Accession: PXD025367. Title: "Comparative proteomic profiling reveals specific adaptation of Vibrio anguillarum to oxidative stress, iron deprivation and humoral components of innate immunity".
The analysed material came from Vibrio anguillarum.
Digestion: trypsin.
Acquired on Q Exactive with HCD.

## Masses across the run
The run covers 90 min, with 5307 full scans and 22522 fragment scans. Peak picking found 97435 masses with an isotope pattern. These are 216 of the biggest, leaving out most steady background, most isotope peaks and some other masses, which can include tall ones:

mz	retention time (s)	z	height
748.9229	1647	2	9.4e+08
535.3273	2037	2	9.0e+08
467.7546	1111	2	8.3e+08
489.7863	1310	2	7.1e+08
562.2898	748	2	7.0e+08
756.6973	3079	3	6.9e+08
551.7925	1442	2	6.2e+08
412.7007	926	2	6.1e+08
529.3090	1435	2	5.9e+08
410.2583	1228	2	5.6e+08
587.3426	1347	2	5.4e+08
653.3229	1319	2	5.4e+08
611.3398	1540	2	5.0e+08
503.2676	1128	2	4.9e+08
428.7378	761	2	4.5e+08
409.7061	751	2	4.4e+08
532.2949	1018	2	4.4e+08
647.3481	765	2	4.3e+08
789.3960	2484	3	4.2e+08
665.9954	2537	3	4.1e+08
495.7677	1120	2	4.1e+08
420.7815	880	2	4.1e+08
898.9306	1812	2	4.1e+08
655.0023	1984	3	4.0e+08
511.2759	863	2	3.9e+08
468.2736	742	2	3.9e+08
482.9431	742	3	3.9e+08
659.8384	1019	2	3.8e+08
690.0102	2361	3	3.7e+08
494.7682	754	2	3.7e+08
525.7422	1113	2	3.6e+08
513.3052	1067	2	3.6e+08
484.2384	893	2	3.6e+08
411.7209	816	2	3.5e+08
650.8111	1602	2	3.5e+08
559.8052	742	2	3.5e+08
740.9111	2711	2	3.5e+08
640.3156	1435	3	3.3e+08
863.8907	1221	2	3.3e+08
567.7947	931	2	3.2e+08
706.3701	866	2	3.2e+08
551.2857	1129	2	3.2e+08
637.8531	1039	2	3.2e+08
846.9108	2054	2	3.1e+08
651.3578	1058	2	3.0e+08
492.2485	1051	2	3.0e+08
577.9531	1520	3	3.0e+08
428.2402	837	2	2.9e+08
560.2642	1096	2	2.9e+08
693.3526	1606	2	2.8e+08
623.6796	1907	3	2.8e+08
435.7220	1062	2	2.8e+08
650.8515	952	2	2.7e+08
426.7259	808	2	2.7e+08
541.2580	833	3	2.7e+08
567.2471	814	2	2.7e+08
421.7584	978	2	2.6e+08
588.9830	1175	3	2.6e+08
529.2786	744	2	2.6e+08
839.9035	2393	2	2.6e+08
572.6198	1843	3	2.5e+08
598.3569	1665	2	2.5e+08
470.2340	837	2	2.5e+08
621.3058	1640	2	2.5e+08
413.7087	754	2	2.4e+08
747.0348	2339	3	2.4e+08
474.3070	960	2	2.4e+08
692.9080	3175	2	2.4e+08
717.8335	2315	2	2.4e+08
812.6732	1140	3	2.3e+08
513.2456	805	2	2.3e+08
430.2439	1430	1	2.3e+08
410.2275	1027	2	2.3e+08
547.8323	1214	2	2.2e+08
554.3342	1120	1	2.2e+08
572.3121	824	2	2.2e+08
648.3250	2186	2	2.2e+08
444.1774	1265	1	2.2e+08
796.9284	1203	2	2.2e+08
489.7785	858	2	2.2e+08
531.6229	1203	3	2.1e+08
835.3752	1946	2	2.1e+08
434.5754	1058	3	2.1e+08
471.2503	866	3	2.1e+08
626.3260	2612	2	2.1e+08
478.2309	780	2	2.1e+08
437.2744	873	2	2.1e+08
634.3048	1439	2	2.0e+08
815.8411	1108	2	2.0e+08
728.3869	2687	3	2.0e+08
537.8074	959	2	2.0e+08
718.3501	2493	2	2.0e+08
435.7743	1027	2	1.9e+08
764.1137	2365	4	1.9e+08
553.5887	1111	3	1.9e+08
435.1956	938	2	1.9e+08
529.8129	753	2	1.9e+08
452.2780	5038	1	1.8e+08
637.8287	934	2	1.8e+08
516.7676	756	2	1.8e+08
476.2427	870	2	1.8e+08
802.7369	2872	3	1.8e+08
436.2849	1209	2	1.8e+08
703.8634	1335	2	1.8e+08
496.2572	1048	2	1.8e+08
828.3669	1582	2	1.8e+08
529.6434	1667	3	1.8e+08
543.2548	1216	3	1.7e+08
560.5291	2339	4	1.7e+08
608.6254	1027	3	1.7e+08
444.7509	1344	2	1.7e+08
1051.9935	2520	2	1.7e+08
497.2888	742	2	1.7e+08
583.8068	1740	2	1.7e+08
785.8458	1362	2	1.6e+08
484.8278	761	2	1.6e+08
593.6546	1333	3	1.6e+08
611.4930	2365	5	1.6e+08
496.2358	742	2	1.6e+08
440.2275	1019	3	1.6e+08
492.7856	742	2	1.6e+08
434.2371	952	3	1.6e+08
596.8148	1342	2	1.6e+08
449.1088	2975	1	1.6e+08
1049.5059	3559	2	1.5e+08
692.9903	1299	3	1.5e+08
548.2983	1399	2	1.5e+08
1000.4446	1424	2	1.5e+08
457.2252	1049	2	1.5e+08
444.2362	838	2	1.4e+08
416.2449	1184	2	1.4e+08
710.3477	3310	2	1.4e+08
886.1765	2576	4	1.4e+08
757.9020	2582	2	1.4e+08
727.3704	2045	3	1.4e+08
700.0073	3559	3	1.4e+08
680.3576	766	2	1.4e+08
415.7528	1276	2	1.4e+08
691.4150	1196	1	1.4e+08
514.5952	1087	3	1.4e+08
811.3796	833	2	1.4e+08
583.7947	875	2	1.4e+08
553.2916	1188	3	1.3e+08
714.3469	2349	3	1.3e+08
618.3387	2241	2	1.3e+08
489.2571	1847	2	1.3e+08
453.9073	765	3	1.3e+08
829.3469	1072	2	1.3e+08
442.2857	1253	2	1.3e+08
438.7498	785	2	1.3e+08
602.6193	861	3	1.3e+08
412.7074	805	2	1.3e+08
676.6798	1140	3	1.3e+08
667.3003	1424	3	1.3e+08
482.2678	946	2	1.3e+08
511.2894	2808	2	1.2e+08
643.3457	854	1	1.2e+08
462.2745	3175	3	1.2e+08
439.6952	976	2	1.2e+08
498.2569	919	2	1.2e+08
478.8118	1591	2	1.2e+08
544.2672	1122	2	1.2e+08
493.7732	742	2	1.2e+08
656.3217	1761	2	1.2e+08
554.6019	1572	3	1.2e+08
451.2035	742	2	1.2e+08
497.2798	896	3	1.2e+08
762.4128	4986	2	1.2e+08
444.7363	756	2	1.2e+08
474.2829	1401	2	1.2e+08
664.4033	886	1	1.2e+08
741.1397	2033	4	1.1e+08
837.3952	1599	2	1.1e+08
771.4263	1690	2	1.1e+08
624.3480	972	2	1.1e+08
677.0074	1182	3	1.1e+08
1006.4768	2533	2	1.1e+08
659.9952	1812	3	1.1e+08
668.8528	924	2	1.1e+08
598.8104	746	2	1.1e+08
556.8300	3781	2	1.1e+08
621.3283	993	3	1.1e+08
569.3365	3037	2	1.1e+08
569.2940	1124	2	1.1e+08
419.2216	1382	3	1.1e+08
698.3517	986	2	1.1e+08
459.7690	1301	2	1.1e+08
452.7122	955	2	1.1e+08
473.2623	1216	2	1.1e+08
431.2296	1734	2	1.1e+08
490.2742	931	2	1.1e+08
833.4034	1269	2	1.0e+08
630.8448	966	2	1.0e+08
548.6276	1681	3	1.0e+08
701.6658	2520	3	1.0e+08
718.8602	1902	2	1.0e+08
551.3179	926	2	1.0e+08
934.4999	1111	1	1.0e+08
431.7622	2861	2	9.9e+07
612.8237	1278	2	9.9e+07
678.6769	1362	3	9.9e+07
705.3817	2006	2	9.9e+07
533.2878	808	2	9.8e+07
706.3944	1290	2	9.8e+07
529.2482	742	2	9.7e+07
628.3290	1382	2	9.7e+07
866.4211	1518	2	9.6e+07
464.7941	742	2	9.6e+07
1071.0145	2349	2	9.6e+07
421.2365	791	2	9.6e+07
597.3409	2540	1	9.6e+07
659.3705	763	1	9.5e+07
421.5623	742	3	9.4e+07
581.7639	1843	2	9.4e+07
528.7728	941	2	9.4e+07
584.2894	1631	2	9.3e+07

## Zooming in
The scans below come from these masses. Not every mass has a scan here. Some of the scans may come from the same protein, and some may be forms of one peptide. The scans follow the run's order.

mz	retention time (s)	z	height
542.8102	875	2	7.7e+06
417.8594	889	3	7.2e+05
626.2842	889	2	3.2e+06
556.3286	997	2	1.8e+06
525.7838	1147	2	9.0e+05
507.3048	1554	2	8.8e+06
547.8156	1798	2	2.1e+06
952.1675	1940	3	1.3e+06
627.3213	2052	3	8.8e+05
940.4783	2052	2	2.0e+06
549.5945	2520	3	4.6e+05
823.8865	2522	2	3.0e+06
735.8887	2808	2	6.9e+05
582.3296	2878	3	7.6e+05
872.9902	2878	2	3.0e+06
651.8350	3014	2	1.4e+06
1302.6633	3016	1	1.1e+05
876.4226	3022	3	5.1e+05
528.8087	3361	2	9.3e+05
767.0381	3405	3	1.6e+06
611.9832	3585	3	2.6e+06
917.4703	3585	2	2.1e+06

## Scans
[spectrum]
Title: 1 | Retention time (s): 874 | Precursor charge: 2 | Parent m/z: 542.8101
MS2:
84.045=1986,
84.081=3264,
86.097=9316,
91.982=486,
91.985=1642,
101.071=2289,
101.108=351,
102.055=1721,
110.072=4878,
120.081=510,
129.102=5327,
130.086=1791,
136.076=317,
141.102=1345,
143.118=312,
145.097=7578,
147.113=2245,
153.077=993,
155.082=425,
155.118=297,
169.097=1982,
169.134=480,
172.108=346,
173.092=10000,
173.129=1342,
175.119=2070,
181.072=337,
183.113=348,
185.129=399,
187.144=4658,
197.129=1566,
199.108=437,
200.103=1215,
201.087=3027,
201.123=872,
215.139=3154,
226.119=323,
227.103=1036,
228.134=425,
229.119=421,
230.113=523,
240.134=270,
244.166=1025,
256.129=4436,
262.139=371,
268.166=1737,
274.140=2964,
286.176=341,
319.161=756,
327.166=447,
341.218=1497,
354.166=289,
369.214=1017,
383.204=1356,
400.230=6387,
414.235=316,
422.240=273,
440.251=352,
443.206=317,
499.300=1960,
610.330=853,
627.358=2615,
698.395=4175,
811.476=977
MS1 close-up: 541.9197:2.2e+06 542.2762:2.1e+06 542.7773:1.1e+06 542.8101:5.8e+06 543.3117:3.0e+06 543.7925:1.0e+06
Suggested sequence: TATLAQVPAGR
Est. probability: 99%
Peak annotations: 84.045 is imm. Q-NH3, 86.097 is imm. L/I, 101.071 is imm. Q, 141.102 is int. PA-CO, 145.097 is a2, 155.082 is b2-H2O, 169.097 is int. PA, 169.134 is int. VP-CO, 172.108 is int. AQ-CO, 173.092 is b2, 175.119 is y1, 185.129 is int. LA, 187.144 is int. TL-CO, 197.129 is int. VP, 200.103 is int. AQ, 215.139 is int. TL, 226.119 is int. PAG, 228.134 is int. QV, 256.129 is b3-H2O, 268.166 is int. VPA, 274.140 is b3, 286.176 is int. ATL, 369.214 is b4-H2O, 383.204 is y4-NH3, 400.230 is y4, 414.235 is int. TLAQ, 440.251 is b5-H2O, 499.300 is y5, 610.330 is y6-NH3, 627.358 is y6, 698.395 is y7, 811.476 is y8

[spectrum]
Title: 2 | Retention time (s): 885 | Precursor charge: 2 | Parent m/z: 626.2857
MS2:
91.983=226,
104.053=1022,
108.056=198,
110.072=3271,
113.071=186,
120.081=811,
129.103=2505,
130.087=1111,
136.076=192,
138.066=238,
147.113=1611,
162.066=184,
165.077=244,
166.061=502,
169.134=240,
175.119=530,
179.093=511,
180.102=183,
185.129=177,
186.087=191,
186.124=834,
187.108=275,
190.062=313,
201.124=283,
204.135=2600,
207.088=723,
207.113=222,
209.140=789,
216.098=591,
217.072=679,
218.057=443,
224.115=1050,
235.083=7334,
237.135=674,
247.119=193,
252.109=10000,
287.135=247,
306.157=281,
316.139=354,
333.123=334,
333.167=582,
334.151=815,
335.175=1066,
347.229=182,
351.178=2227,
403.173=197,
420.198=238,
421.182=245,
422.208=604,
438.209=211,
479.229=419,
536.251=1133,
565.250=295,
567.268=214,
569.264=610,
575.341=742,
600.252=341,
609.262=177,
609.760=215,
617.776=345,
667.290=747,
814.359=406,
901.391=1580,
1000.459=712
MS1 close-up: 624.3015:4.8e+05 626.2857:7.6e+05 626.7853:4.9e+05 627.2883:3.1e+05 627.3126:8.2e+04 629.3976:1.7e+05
Suggested sequence: NHVSFMGGSMGK
Est. probability: 99%
Peak annotations: 104.053 is imm. M, 110.072 is imm. H, 120.081 is imm. F, 129.103 is y1-H2O, 130.087 is y1-NH3, 147.113 is y1, 186.124 is y2-H2O, 187.108 is y2-NH3, 204.135 is y2, 209.140 is int. HV-CO, 224.115 is a2, 235.083 is b2-NH3, 237.135 is int. HV, 252.109 is b2, 333.123 is int. MGGS, 333.167 is b3-H2O, 334.151 is y7 2+, 335.175 is y3, 351.178 is b3, 420.198 is b4-H2O, 421.182 is b4-NH3, 422.208 is y4, 438.209 is b4, 479.229 is y5, 536.251 is y6, 567.268 is b5-H2O, 569.264 is y11 2+, 617.776 is parent-NH3 2+, 667.290 is y7, 814.359 is y8, 901.391 is y9, 1000.459 is y10

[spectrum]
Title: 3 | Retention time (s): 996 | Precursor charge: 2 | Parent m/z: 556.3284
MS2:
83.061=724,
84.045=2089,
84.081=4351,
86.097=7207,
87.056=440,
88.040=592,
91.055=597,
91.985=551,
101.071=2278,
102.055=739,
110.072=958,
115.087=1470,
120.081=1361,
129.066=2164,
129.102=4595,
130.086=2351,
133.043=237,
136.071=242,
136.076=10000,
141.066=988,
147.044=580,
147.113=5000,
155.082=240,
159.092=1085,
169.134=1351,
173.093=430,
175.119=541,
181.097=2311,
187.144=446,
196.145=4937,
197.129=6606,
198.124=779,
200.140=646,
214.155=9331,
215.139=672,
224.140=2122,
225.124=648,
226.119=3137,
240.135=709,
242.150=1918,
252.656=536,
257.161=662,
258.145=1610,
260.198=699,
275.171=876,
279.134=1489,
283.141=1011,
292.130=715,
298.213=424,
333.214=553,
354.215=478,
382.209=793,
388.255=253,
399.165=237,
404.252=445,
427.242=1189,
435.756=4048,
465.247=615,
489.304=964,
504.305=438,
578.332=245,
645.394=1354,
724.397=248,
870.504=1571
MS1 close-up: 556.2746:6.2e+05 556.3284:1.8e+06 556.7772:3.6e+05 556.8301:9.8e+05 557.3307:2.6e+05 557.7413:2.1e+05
Suggested sequence: QLPQGVTLQK
Est. probability: 99%
Peak annotations: 84.045 is imm. Q-NH3, 84.081 is imm. K-NH3, 86.097 is imm. L/I, 101.071 is a1, 129.102 is y1-H2O, 130.086 is y1-NH3, 147.113 is y1, 214.155 is a2, 224.140 is b2-H2O, 225.124 is b2-NH3, 242.150 is b2, 257.161 is y2-H2O, 258.145 is y2-NH3, 275.171 is y2, 283.141 is int. PQG, 382.209 is int. PQGV, 388.255 is y3, 427.242 is y8-NH3 2+, 435.756 is y8 2+, 489.304 is y4, 645.394 is y6, 724.397 is b7, 870.504 is y8

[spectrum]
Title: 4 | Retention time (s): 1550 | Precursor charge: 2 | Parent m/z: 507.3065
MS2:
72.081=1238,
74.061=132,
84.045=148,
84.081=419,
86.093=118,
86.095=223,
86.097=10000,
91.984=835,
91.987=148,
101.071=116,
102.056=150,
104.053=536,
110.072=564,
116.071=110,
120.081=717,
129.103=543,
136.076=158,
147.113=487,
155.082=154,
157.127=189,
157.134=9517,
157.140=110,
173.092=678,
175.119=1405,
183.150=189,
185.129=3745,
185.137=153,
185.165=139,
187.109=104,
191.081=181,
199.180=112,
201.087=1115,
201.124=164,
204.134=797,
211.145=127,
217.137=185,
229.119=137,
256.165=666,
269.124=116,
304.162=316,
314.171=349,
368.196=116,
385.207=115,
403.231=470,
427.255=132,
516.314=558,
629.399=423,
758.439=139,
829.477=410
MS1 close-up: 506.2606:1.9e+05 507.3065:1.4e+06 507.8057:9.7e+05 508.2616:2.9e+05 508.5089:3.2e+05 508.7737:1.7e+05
Suggested sequence: AIAELLVER
Est. probability: 99%
Peak annotations: 72.081 is imm. V, 84.045 is imm. E-H2O, 86.097 is imm. L/I, 102.056 is imm. E, 157.134 is a2, 173.092 is int. AE-CO, 175.119 is y1, 185.129 is b2, 201.087 is int. AE, 201.124 is int. VE-CO, 229.119 is int. VE, 256.165 is b3, 304.162 is y2, 314.171 is int. IAE, 385.207 is b4, 403.231 is y3, 427.255 is int. IAEL, 516.314 is y4, 629.399 is y5, 758.439 is y6, 829.477 is y7

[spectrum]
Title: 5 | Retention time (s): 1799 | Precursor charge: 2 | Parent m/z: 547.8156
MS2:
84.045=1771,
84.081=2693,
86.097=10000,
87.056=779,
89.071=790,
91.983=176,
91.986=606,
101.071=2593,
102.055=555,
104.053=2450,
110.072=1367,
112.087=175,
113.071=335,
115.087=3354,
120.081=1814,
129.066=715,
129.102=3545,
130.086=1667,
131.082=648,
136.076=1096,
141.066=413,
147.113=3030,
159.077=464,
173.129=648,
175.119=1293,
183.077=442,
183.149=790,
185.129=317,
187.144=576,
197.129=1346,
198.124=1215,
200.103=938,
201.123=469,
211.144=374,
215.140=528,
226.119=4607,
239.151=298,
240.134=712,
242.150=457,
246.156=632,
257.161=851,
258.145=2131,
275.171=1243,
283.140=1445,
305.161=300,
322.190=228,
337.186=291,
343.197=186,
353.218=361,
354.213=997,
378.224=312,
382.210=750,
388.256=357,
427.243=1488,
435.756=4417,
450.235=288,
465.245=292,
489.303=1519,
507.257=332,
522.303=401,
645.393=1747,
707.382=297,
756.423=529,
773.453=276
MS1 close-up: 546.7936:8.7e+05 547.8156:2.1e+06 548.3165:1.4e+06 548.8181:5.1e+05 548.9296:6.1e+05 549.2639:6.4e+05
Relative to scan 3, this peptide measures about 17.03 Da lighter. Recurring here: scan 3's y1, y2, y3, y4, y6 and y8 2+.
Suggested sequence: [-17.0265]-QLPQGVTLQK
Est. probability: 99%
Peak annotations: 84.045 is a1, 84.081 is imm. K-NH3, 86.097 is imm. L/I, 101.071 is imm. Q, 129.102 is y1-H2O, 130.086 is y1-NH3, 147.113 is y1, 173.129 is int. VT-CO, 183.149 is int. LP-CO, 187.144 is int. TL-CO, 197.129 is a2, 198.124 is int. PQ-CO, 201.123 is int. VT, 211.144 is int. LP, 215.140 is int. TL, 226.119 is int. PQ, 242.150 is int. LQ, 257.161 is y2-H2O, 258.145 is y2-NH3, 275.171 is y2, 283.140 is int. PQG, 343.197 is int. TLQ, 378.224 is y7-H2O 2+, 382.210 is int. PQGV, 388.256 is y3, 427.243 is y8-NH3 2+, 435.756 is y8 2+, 450.235 is b4, 489.303 is y4, 507.257 is b5, 645.393 is y6, 756.423 is y7-NH3, 773.453 is y7

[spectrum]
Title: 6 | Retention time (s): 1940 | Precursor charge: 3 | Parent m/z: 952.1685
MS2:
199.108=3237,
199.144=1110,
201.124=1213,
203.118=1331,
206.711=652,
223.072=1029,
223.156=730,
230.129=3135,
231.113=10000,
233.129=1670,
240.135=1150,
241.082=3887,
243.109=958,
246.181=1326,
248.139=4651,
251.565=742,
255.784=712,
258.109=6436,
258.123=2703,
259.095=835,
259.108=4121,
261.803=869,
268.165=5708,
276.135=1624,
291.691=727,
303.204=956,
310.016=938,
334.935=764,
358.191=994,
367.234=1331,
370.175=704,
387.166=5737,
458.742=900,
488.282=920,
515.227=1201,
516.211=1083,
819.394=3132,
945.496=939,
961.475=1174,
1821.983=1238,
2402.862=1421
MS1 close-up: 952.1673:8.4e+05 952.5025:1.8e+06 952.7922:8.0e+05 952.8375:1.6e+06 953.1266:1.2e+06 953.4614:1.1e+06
Suggested sequence: QFQESGLSGVPAVVVNNHYLVQGQGVK
Est. probability: 60%
Peak annotations: 243.109 is int. GQG, 246.181 is y2, 248.139 is a2, 258.123 is b2-H2O, 259.108 is b2-NH3, 268.165 is int. VPA, 276.135 is b2, 303.204 is y3, 367.234 is int. VPAV, 387.166 is b3-NH3, 488.282 is y5, 515.227 is b4-H2O, 516.211 is b4-NH3, 1821.983 is y17

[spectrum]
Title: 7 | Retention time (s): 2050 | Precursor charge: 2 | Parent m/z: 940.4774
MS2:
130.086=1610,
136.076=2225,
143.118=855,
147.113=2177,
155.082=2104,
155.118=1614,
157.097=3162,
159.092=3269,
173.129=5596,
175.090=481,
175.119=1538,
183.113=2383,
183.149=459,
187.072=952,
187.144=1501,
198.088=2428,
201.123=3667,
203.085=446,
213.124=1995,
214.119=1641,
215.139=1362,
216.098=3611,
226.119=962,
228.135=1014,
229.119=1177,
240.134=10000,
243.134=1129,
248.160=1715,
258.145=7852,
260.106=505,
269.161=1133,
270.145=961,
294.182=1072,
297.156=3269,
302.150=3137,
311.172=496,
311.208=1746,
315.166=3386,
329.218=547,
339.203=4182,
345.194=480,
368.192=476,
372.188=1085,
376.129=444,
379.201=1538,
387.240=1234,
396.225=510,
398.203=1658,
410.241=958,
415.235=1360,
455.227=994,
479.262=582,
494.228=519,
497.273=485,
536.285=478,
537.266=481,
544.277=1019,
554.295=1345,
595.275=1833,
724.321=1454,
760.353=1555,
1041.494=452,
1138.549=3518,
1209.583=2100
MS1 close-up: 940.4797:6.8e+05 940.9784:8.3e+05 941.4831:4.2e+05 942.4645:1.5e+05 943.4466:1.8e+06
Suggested sequence: GVTVNTVAPGFIETDMTK
Est. probability: 99%
Peak annotations: 130.086 is y1-NH3, 147.113 is y1, 157.097 is b2, 226.119 is int. APG, 240.134 is b3-H2O, 248.160 is y2, 258.145 is b3, 297.156 is int. TVN-H2O, 302.150 is int. PGF, 315.166 is int. TVN, 339.203 is b4-H2O, 379.201 is y3, 415.235 is int. PGFI, 494.228 is y4, 544.277 is int. PGFIE, 554.295 is b6-H2O, 595.275 is y5, 724.321 is y6, 1041.494 is y9, 1138.549 is y10, 1209.583 is y11

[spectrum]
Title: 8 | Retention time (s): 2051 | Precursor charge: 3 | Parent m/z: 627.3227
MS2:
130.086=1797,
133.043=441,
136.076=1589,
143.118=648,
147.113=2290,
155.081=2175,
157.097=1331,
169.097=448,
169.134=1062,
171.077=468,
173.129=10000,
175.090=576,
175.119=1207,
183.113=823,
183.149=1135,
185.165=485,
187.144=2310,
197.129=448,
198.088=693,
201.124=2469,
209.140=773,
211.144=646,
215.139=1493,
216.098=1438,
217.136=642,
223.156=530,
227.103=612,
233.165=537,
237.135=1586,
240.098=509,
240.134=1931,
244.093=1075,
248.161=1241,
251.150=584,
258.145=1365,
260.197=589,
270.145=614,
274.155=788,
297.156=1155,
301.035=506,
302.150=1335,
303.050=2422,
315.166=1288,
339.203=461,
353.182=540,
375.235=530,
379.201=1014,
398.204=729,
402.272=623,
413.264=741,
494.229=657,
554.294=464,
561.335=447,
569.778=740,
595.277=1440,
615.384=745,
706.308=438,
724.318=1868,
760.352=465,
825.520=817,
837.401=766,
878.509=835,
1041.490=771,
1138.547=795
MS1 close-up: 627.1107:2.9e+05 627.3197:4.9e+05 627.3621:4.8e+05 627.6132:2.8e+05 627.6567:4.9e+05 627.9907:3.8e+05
The same neutral mass as scan 7, at another charge and at about the same time. Recurring here: scan 7's y1, y2, y3, y4, y5, y6, y9 and y10.
Suggested sequence: GVTVNTVAPGFIETDMTK
Est. probability: 99%
Peak annotations: 130.086 is y1-NH3, 147.113 is y1, 157.097 is b2, 240.134 is b3-H2O, 248.161 is y2, 258.145 is b3, 297.156 is int. TVN-H2O, 302.150 is int. PGF, 315.166 is int. TVN, 339.203 is b4-H2O, 379.201 is y3, 494.229 is y4, 554.294 is b6-H2O, 569.778 is y10 2+, 595.277 is y5, 706.308 is y6-H2O, 724.318 is y6, 837.401 is y7, 1041.490 is y9, 1138.547 is y10

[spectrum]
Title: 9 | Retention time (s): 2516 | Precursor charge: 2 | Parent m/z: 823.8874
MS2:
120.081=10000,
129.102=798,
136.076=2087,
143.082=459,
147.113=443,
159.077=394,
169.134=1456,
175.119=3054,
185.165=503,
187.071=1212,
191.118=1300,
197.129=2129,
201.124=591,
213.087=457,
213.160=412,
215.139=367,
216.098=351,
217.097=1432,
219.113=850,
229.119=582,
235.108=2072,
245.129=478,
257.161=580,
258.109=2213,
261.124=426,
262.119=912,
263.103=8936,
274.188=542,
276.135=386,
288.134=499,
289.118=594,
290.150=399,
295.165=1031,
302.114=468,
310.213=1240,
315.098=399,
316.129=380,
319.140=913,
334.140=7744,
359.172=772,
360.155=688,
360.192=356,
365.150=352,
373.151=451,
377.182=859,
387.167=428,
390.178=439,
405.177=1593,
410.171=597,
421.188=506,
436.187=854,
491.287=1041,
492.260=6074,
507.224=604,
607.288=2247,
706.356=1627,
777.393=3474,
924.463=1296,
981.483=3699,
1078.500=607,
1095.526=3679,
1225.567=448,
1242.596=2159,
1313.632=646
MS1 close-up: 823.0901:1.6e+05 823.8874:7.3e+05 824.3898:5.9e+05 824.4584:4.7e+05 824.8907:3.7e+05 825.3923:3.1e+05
Suggested sequence: FDAAFNGFAVDSMVR
Est. probability: 99%
Peak annotations: 120.081 is imm. F, 143.082 is int. AA, 159.077 is int. DA-CO, 175.119 is y1, 187.071 is int. DA, 191.118 is int. AF-CO, 219.113 is int. AF, 235.108 is a2, 257.161 is y2-NH3, 258.109 is int. DAA, 262.119 is int. FN, 263.103 is b2, 274.188 is y2, 276.135 is int. GFA, 290.150 is int. AAF, 316.129 is b3-H2O, 319.140 is int. FNG, 334.140 is b3, 377.182 is a4, 387.167 is b4-H2O, 390.178 is int. AFNG, 405.177 is b4, 492.260 is y4, 607.288 is y5, 706.356 is y6, 777.393 is y7, 924.463 is y8, 981.483 is y9, 1078.500 is y10-NH3, 1095.526 is y10, 1225.567 is y11-NH3, 1242.596 is y11, 1313.632 is y12

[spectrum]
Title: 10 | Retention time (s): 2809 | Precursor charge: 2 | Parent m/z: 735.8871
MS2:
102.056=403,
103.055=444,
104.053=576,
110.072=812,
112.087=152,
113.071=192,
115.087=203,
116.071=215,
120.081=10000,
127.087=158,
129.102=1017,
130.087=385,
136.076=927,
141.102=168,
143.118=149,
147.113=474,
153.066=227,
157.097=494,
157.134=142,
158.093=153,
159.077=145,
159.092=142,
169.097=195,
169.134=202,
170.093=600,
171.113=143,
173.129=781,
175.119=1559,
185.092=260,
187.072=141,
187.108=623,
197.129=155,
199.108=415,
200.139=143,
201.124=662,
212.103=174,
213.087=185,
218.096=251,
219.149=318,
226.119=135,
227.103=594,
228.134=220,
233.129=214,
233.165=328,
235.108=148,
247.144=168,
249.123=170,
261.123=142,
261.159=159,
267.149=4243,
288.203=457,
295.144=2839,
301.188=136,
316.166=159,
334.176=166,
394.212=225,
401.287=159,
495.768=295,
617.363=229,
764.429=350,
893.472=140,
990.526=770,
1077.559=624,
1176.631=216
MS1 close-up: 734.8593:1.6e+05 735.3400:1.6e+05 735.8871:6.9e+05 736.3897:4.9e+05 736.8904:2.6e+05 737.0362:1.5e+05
Suggested sequence: FFVSPEFSEILR
Est. probability: 99%
Peak annotations: 102.056 is imm. E, 112.087 is imm. R-NH3, 120.081 is imm. F, 157.097 is int. SP-CO, 158.093 is y1-NH3, 169.097 is int. VS-H2O, 175.119 is y1, 185.092 is int. SP, 187.108 is int. VS, 199.108 is int. PE-CO, 219.149 is int. FV-CO, 227.103 is int. PE, 235.108 is int. FS, 247.144 is int. FV, 267.149 is a2, 288.203 is y2, 295.144 is b2, 316.166 is int. FVS-H2O, 334.176 is int. FVS, 394.212 is b3, 401.287 is y3, 495.768 is y8 2+, 617.363 is y5, 764.429 is y6, 893.472 is y7, 990.526 is y8, 1077.559 is y9, 1176.631 is y10

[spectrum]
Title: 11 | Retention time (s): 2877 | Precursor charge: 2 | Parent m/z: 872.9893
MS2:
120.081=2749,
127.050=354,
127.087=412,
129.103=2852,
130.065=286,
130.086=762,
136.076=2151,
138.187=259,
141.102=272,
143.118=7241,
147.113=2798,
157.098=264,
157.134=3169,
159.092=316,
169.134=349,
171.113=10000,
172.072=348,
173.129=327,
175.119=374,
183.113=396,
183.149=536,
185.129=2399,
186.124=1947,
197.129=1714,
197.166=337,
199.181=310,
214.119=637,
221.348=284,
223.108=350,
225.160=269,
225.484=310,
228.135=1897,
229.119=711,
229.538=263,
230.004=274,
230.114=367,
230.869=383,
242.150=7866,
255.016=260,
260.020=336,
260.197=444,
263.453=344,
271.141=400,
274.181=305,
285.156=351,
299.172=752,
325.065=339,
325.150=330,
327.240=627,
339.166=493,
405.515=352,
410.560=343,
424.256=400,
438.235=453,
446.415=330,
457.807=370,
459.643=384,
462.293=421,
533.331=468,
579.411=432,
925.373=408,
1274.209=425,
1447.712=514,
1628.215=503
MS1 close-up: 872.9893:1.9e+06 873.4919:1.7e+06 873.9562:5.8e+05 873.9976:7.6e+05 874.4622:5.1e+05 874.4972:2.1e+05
Suggested sequence: GLALNVTDVESIATTLK
Est. probability: 90%
Peak annotations: 129.103 is y1-H2O, 130.086 is y1-NH3, 143.118 is a2, 147.113 is y1, 157.134 is int. LA-CO, 171.113 is b2, 185.129 is int. LA, 186.124 is int. NV-CO, 214.119 is int. NV, 228.135 is int. LN, 229.119 is int. VE, 242.150 is b3, 260.197 is y2, 299.172 is int. ALN, 462.293 is y4, 533.331 is y5

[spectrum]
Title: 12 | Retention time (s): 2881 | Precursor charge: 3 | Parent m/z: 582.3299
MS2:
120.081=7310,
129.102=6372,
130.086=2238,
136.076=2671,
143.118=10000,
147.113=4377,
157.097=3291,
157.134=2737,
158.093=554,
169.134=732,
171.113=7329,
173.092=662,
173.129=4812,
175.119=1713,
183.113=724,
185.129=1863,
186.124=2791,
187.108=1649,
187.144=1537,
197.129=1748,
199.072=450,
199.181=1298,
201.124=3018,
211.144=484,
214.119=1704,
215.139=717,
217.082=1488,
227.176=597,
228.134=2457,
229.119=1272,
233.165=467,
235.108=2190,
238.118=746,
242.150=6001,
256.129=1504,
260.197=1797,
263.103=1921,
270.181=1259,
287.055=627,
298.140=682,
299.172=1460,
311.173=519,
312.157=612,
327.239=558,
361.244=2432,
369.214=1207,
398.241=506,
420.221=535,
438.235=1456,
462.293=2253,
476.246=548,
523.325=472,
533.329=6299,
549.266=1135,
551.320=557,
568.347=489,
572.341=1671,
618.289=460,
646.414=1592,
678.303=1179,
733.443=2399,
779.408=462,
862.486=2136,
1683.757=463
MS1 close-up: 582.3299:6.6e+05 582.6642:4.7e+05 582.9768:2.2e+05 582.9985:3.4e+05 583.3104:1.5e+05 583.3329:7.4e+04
Same neutral mass as scan 11, at another charge and at about the same time. The peaks in common include that scan's b2, b3, y1, y2, y4 and y5.
Suggested sequence: GLALNVTDVESIATTLK
Est. probability: 99%
Peak annotations: 129.102 is y1-H2O, 130.086 is y1-NH3, 143.118 is a2, 147.113 is y1, 171.113 is b2, 242.150 is b3, 260.197 is y2, 299.172 is int. ALN, 361.244 is y3, 398.241 is int. ALNV, 462.293 is y4, 533.329 is y5, 551.320 is b6-NH3, 568.347 is b6, 646.414 is y6, 733.443 is y7, 862.486 is y8

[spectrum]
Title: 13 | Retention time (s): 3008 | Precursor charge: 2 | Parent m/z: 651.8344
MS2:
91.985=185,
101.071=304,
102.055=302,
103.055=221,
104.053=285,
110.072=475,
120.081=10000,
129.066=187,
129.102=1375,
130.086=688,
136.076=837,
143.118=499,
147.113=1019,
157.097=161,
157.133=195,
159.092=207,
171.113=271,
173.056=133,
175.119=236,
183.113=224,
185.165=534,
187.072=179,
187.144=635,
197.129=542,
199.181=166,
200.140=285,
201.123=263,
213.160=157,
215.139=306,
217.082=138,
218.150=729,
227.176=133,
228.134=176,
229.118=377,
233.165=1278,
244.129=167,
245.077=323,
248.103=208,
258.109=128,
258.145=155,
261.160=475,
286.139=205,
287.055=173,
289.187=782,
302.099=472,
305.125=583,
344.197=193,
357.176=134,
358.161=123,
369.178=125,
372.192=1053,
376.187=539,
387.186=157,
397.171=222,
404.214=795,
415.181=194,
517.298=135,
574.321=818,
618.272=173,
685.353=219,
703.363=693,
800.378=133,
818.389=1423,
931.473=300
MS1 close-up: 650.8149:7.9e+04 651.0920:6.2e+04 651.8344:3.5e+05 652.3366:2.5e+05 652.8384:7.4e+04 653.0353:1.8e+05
Suggested sequence: [-17.0265]-QIFLDEGIDAAK
Est. probability: 99%
Peak annotations: 101.071 is imm. Q, 102.055 is imm. E, 120.081 is imm. F, 129.102 is y1-H2O, 130.086 is y1-NH3, 143.118 is int. GI-CO, 147.113 is y1, 171.113 is int. GI, 187.072 is int. EG, 197.129 is a2, 200.140 is y2-H2O, 201.123 is y2-NH3, 217.082 is int. DE-CO, 218.150 is y2, 229.118 is int. LD, 233.165 is int. IF-CO, 245.077 is int. DE, 258.109 is int. DAA, 261.160 is int. IF, 286.139 is int. GID, 289.187 is y3, 302.099 is int. DEG, 344.197 is a3, 357.176 is int. GIDA, 358.161 is int. LDE, 372.192 is b3, 376.187 is int. FLD, 387.186 is y4-NH3, 404.214 is y4, 415.181 is int. LDEG, 517.298 is y5, 574.321 is y6, 685.353 is y7-H2O, 703.363 is y7, 800.378 is y8-H2O, 818.389 is y8, 931.473 is y9

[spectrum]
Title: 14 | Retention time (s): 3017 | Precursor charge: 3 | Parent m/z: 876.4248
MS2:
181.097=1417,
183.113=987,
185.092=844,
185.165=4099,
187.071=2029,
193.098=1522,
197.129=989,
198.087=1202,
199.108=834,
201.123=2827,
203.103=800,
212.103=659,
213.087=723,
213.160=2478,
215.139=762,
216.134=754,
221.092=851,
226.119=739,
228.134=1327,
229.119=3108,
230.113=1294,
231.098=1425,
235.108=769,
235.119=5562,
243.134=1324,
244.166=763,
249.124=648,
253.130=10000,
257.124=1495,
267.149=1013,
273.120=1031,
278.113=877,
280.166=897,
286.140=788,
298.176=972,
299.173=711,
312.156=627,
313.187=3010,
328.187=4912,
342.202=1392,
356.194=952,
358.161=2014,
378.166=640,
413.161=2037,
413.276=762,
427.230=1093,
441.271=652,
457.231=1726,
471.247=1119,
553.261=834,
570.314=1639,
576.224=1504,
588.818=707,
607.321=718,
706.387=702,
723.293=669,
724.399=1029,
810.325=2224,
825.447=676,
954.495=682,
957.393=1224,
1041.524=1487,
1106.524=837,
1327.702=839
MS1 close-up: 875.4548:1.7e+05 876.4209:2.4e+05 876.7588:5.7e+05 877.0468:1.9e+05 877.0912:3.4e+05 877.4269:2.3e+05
Suggested sequence: VLDLEPSKNPTVTEFFSFYC[+57.0215]PH
Est. probability: 90%
Peak annotations: 185.165 is a2, 213.160 is b2, 235.119 is y2-H2O, 253.130 is y2, 280.166 is int. PTV-H2O, 298.176 is int. PTV, 313.187 is int. PSK, 328.187 is b3, 342.202 is int. LDL, 358.161 is int. DLE, 378.166 is int. TEF, 413.161 is y3, 413.276 is a4, 427.230 is int. PSKN, 441.271 is b4, 471.247 is int. LDLE, 570.314 is b5, 576.224 is y4, 588.818 is b11-H2O 2+, 723.293 is y5, 810.325 is y6, 957.393 is y7

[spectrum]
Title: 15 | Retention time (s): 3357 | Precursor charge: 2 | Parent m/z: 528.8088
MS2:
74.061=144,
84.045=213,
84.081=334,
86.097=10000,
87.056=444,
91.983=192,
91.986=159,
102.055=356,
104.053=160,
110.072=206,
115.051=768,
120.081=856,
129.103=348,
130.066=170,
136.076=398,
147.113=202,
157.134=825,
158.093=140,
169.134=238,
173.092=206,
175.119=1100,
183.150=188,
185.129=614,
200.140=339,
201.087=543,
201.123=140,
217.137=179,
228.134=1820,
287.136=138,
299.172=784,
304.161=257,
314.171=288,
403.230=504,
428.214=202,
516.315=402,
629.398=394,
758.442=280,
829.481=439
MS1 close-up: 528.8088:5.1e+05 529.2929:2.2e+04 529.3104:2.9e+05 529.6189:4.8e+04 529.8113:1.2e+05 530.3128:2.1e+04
Against scan 4, this peptide measures about 43.00 Da heavier. Recurring here: scan 4's y1, y2, y3, y4, y5, y6 and y7. Moved by the same mass: that scan's b2 to 228.134, b3 to 299.172, b4 to 428.214.
Suggested sequence: [+43.0058]-AIAELLVER
Est. probability: 85%
Peak annotations: 84.045 is imm. E-H2O, 86.097 is imm. L/I, 87.056 is a1, 102.055 is imm. E, 115.051 is b1, 157.134 is int. IA-CO, 158.093 is y1-NH3, 173.092 is int. AE-CO, 175.119 is y1, 185.129 is int. IA, 200.140 is a2, 201.087 is int. AE, 228.134 is b2, 287.136 is y2-NH3, 299.172 is b3, 304.161 is y2, 314.171 is int. IAE, 403.230 is y3, 428.214 is b4, 516.315 is y4, 629.398 is y5, 758.442 is y6, 829.481 is y7

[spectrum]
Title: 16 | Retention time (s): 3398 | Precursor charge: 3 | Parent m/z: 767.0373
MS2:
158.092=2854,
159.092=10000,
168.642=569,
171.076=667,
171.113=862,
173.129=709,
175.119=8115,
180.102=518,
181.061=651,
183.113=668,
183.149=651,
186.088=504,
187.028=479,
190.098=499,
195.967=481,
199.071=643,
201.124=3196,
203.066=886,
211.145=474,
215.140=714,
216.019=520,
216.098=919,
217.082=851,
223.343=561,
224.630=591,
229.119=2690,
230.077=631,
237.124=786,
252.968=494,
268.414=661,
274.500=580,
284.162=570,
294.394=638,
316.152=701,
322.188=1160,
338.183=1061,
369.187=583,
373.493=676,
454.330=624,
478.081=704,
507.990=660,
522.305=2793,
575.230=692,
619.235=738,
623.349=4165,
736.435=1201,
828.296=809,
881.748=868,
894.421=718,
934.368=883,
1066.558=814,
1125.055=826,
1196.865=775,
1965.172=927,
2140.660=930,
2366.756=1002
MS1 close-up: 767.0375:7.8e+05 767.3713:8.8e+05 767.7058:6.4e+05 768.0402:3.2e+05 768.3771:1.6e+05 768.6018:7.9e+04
Suggested sequence: MKDDEWSDIIDTNLTSIFR
Est. probability: 90%
Peak annotations: 158.092 is y1-NH3, 159.092 is imm. W, 173.129 is int. SI-CO, 175.119 is y1, 183.113 is int. SI-H2O, 199.071 is int. DT-H2O, 201.124 is int. SI, 203.066 is int. SD, 215.140 is int. LT, 216.098 is int. TN, 217.082 is int. DT, 229.119 is int. DI, 316.152 is int. SDI, 322.188 is y2, 522.305 is y4, 619.235 is b5, 623.349 is y5, 736.435 is y6, 1066.558 is y9

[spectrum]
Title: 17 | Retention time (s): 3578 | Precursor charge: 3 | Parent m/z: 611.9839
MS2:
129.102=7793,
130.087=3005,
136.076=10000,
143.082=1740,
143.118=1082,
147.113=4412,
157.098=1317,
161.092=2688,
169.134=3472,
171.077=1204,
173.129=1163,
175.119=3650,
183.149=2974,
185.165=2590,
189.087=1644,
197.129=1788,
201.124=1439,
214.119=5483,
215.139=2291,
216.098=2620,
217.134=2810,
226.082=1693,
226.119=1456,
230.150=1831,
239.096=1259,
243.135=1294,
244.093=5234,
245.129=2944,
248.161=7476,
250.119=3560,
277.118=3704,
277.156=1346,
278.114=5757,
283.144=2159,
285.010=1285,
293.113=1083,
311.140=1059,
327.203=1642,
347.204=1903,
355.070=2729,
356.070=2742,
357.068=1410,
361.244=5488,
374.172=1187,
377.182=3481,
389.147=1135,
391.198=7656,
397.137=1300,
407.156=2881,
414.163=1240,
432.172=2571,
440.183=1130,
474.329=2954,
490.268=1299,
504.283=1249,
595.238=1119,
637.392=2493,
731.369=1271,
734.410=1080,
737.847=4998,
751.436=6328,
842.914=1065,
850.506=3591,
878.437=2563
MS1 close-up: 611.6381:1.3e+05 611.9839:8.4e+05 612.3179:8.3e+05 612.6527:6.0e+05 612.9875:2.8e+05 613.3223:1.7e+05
Suggested sequence: STNEYFELVNYLLTK
Est. probability: 99%
Peak annotations: 129.102 is y1-H2O, 130.087 is y1-NH3, 136.076 is imm. Y, 147.113 is y1, 161.092 is a2, 171.077 is b2-H2O, 189.087 is b2, 230.150 is y2-H2O, 248.161 is y2, 327.203 is int. LVN, 361.244 is y3, 377.182 is int. VNY, 389.147 is int. NEY-H2O, 391.198 is int. NYL, 407.156 is int. NEY, 414.163 is b4-H2O, 432.172 is b4, 440.183 is int. EYF, 474.329 is y4, 490.268 is int. LVNY, 504.283 is int. NYLL, 595.238 is b5, 637.392 is y5, 734.410 is y6-NH3, 751.436 is y6, 850.506 is y7

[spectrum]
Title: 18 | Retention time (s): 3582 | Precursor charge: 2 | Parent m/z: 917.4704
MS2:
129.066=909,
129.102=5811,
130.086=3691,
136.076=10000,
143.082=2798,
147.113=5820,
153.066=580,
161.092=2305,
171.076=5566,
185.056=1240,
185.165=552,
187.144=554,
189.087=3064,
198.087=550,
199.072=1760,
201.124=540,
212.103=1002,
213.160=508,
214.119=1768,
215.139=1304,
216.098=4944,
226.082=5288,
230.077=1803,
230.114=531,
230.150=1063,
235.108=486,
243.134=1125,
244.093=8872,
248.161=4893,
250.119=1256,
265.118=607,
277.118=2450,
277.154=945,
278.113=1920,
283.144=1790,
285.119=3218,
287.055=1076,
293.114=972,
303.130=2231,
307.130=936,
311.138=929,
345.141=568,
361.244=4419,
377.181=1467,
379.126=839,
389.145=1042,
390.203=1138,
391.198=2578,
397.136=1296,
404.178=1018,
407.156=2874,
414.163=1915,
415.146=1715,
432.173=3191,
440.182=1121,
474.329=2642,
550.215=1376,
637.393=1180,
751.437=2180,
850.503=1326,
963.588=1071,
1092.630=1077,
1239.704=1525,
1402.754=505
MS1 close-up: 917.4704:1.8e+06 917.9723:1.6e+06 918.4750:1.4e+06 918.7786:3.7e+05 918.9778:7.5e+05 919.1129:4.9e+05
The same neutral mass as scan 17, in a different charge state and at about the same time. The peaks in common include that scan's b4, y1, y2, y3, y4, y5, y6 and y7.
Suggested sequence: STNEYFELVNYLLTK
Est. probability: 99%
Peak annotations: 129.102 is y1-H2O, 130.086 is y1-NH3, 136.076 is imm. Y, 147.113 is y1, 161.092 is a2, 171.076 is b2-H2O, 185.165 is int. LV-CO, 187.144 is int. LT-CO, 189.087 is b2, 198.087 is int. TN-H2O, 213.160 is int. LV, 214.119 is int. VN, 215.139 is int. LT, 216.098 is int. TN, 226.082 is int. NE-H2O, 230.150 is y2-H2O, 243.134 is int. EL, 244.093 is int. NE, 248.161 is y2, 250.119 is int. NY-CO, 265.118 is int. EY-CO, 277.118 is int. FE, 277.154 is int. YL, 278.113 is int. NY, 283.144 is int. YF-CO, 285.119 is b3-H2O, 293.114 is int. EY, 303.130 is b3, 311.138 is int. YF, 345.141 is int. TNE, 361.244 is y3, 377.181 is int. VNY, 389.145 is int. NEY-H2O, 390.203 is int. FEL, 391.198 is int. NYL, 404.178 is a4, 407.156 is int. NEY, 414.163 is b4-H2O, 415.146 is b4-NH3, 432.173 is b4, 440.182 is int. EYF, 474.329 is y4, 637.393 is y5, 751.437 is y6, 850.503 is y7, 963.588 is y8, 1092.630 is y9, 1239.704 is y10, 1402.754 is y11

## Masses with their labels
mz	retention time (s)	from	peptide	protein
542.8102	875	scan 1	TATLAQVPAGR	fabG
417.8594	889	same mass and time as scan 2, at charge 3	NHVSFMGGSMGK	tdi
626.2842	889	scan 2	NHVSFMGGSMGK	tdi
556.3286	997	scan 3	QLPQGVTLQK	tdi
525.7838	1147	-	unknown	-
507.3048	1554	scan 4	AIAELLVER	fabG
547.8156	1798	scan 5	[-17.0265]-QLPQGVTLQK	tdi
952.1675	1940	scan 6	QFQESGLSGVPAVVVNNHYLVQGQGVK (uncertain)	tdi, if the peptide is right
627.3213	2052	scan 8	GVTVNTVAPGFIETDMTK	fabG
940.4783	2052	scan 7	GVTVNTVAPGFIETDMTK	fabG
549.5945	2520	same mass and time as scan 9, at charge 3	FDAAFNGFAVDSMVR	tdi
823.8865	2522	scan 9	FDAAFNGFAVDSMVR	tdi
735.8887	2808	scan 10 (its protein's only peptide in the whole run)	FFVSPEFSEILR	Inorganic triphosphatase (A0A289GEC5) (rests on one peptide)
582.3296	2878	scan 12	GLALNVTDVESIATTLK	fabG
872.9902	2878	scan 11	GLALNVTDVESIATTLK	fabG
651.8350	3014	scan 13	[-17.0265]-QIFLDEGIDAAK	tdi
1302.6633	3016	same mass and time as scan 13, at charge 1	[-17.0265]-QIFLDEGIDAAK	tdi
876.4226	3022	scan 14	VLDLEPSKNPTVTEFFSFYC[+57.0215]PH	tdi
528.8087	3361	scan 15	[+43.0058]-AIAELLVER	fabG
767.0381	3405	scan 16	MKDDEWSDIIDTNLTSIFR	fabG
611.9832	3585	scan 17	STNEYFELVNYLLTK	tdi
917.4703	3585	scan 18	STNEYFELVNYLLTK	tdi

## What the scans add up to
- Scans 1, 4, 7, 8, 11, 12, 15 and 16: 5 peptides of 3-oxoacyl-[acyl-carrier-protein] reductase (fabG, A0AAW4ASE2). These scans cover residues 21-29, 56-72, 99-117, 174-191 and 199-209 of its 245 residues.
- Scans 2, 3, 5, 9, 13, 14, 17 and 18: 6 peptides of Thiol:disulfide interchange protein (tdi, B5LBG5). These scans cover residues 34-55, 69-90, 131-157 and 189-203 of its 203 residues. Scan 6 may belong here too.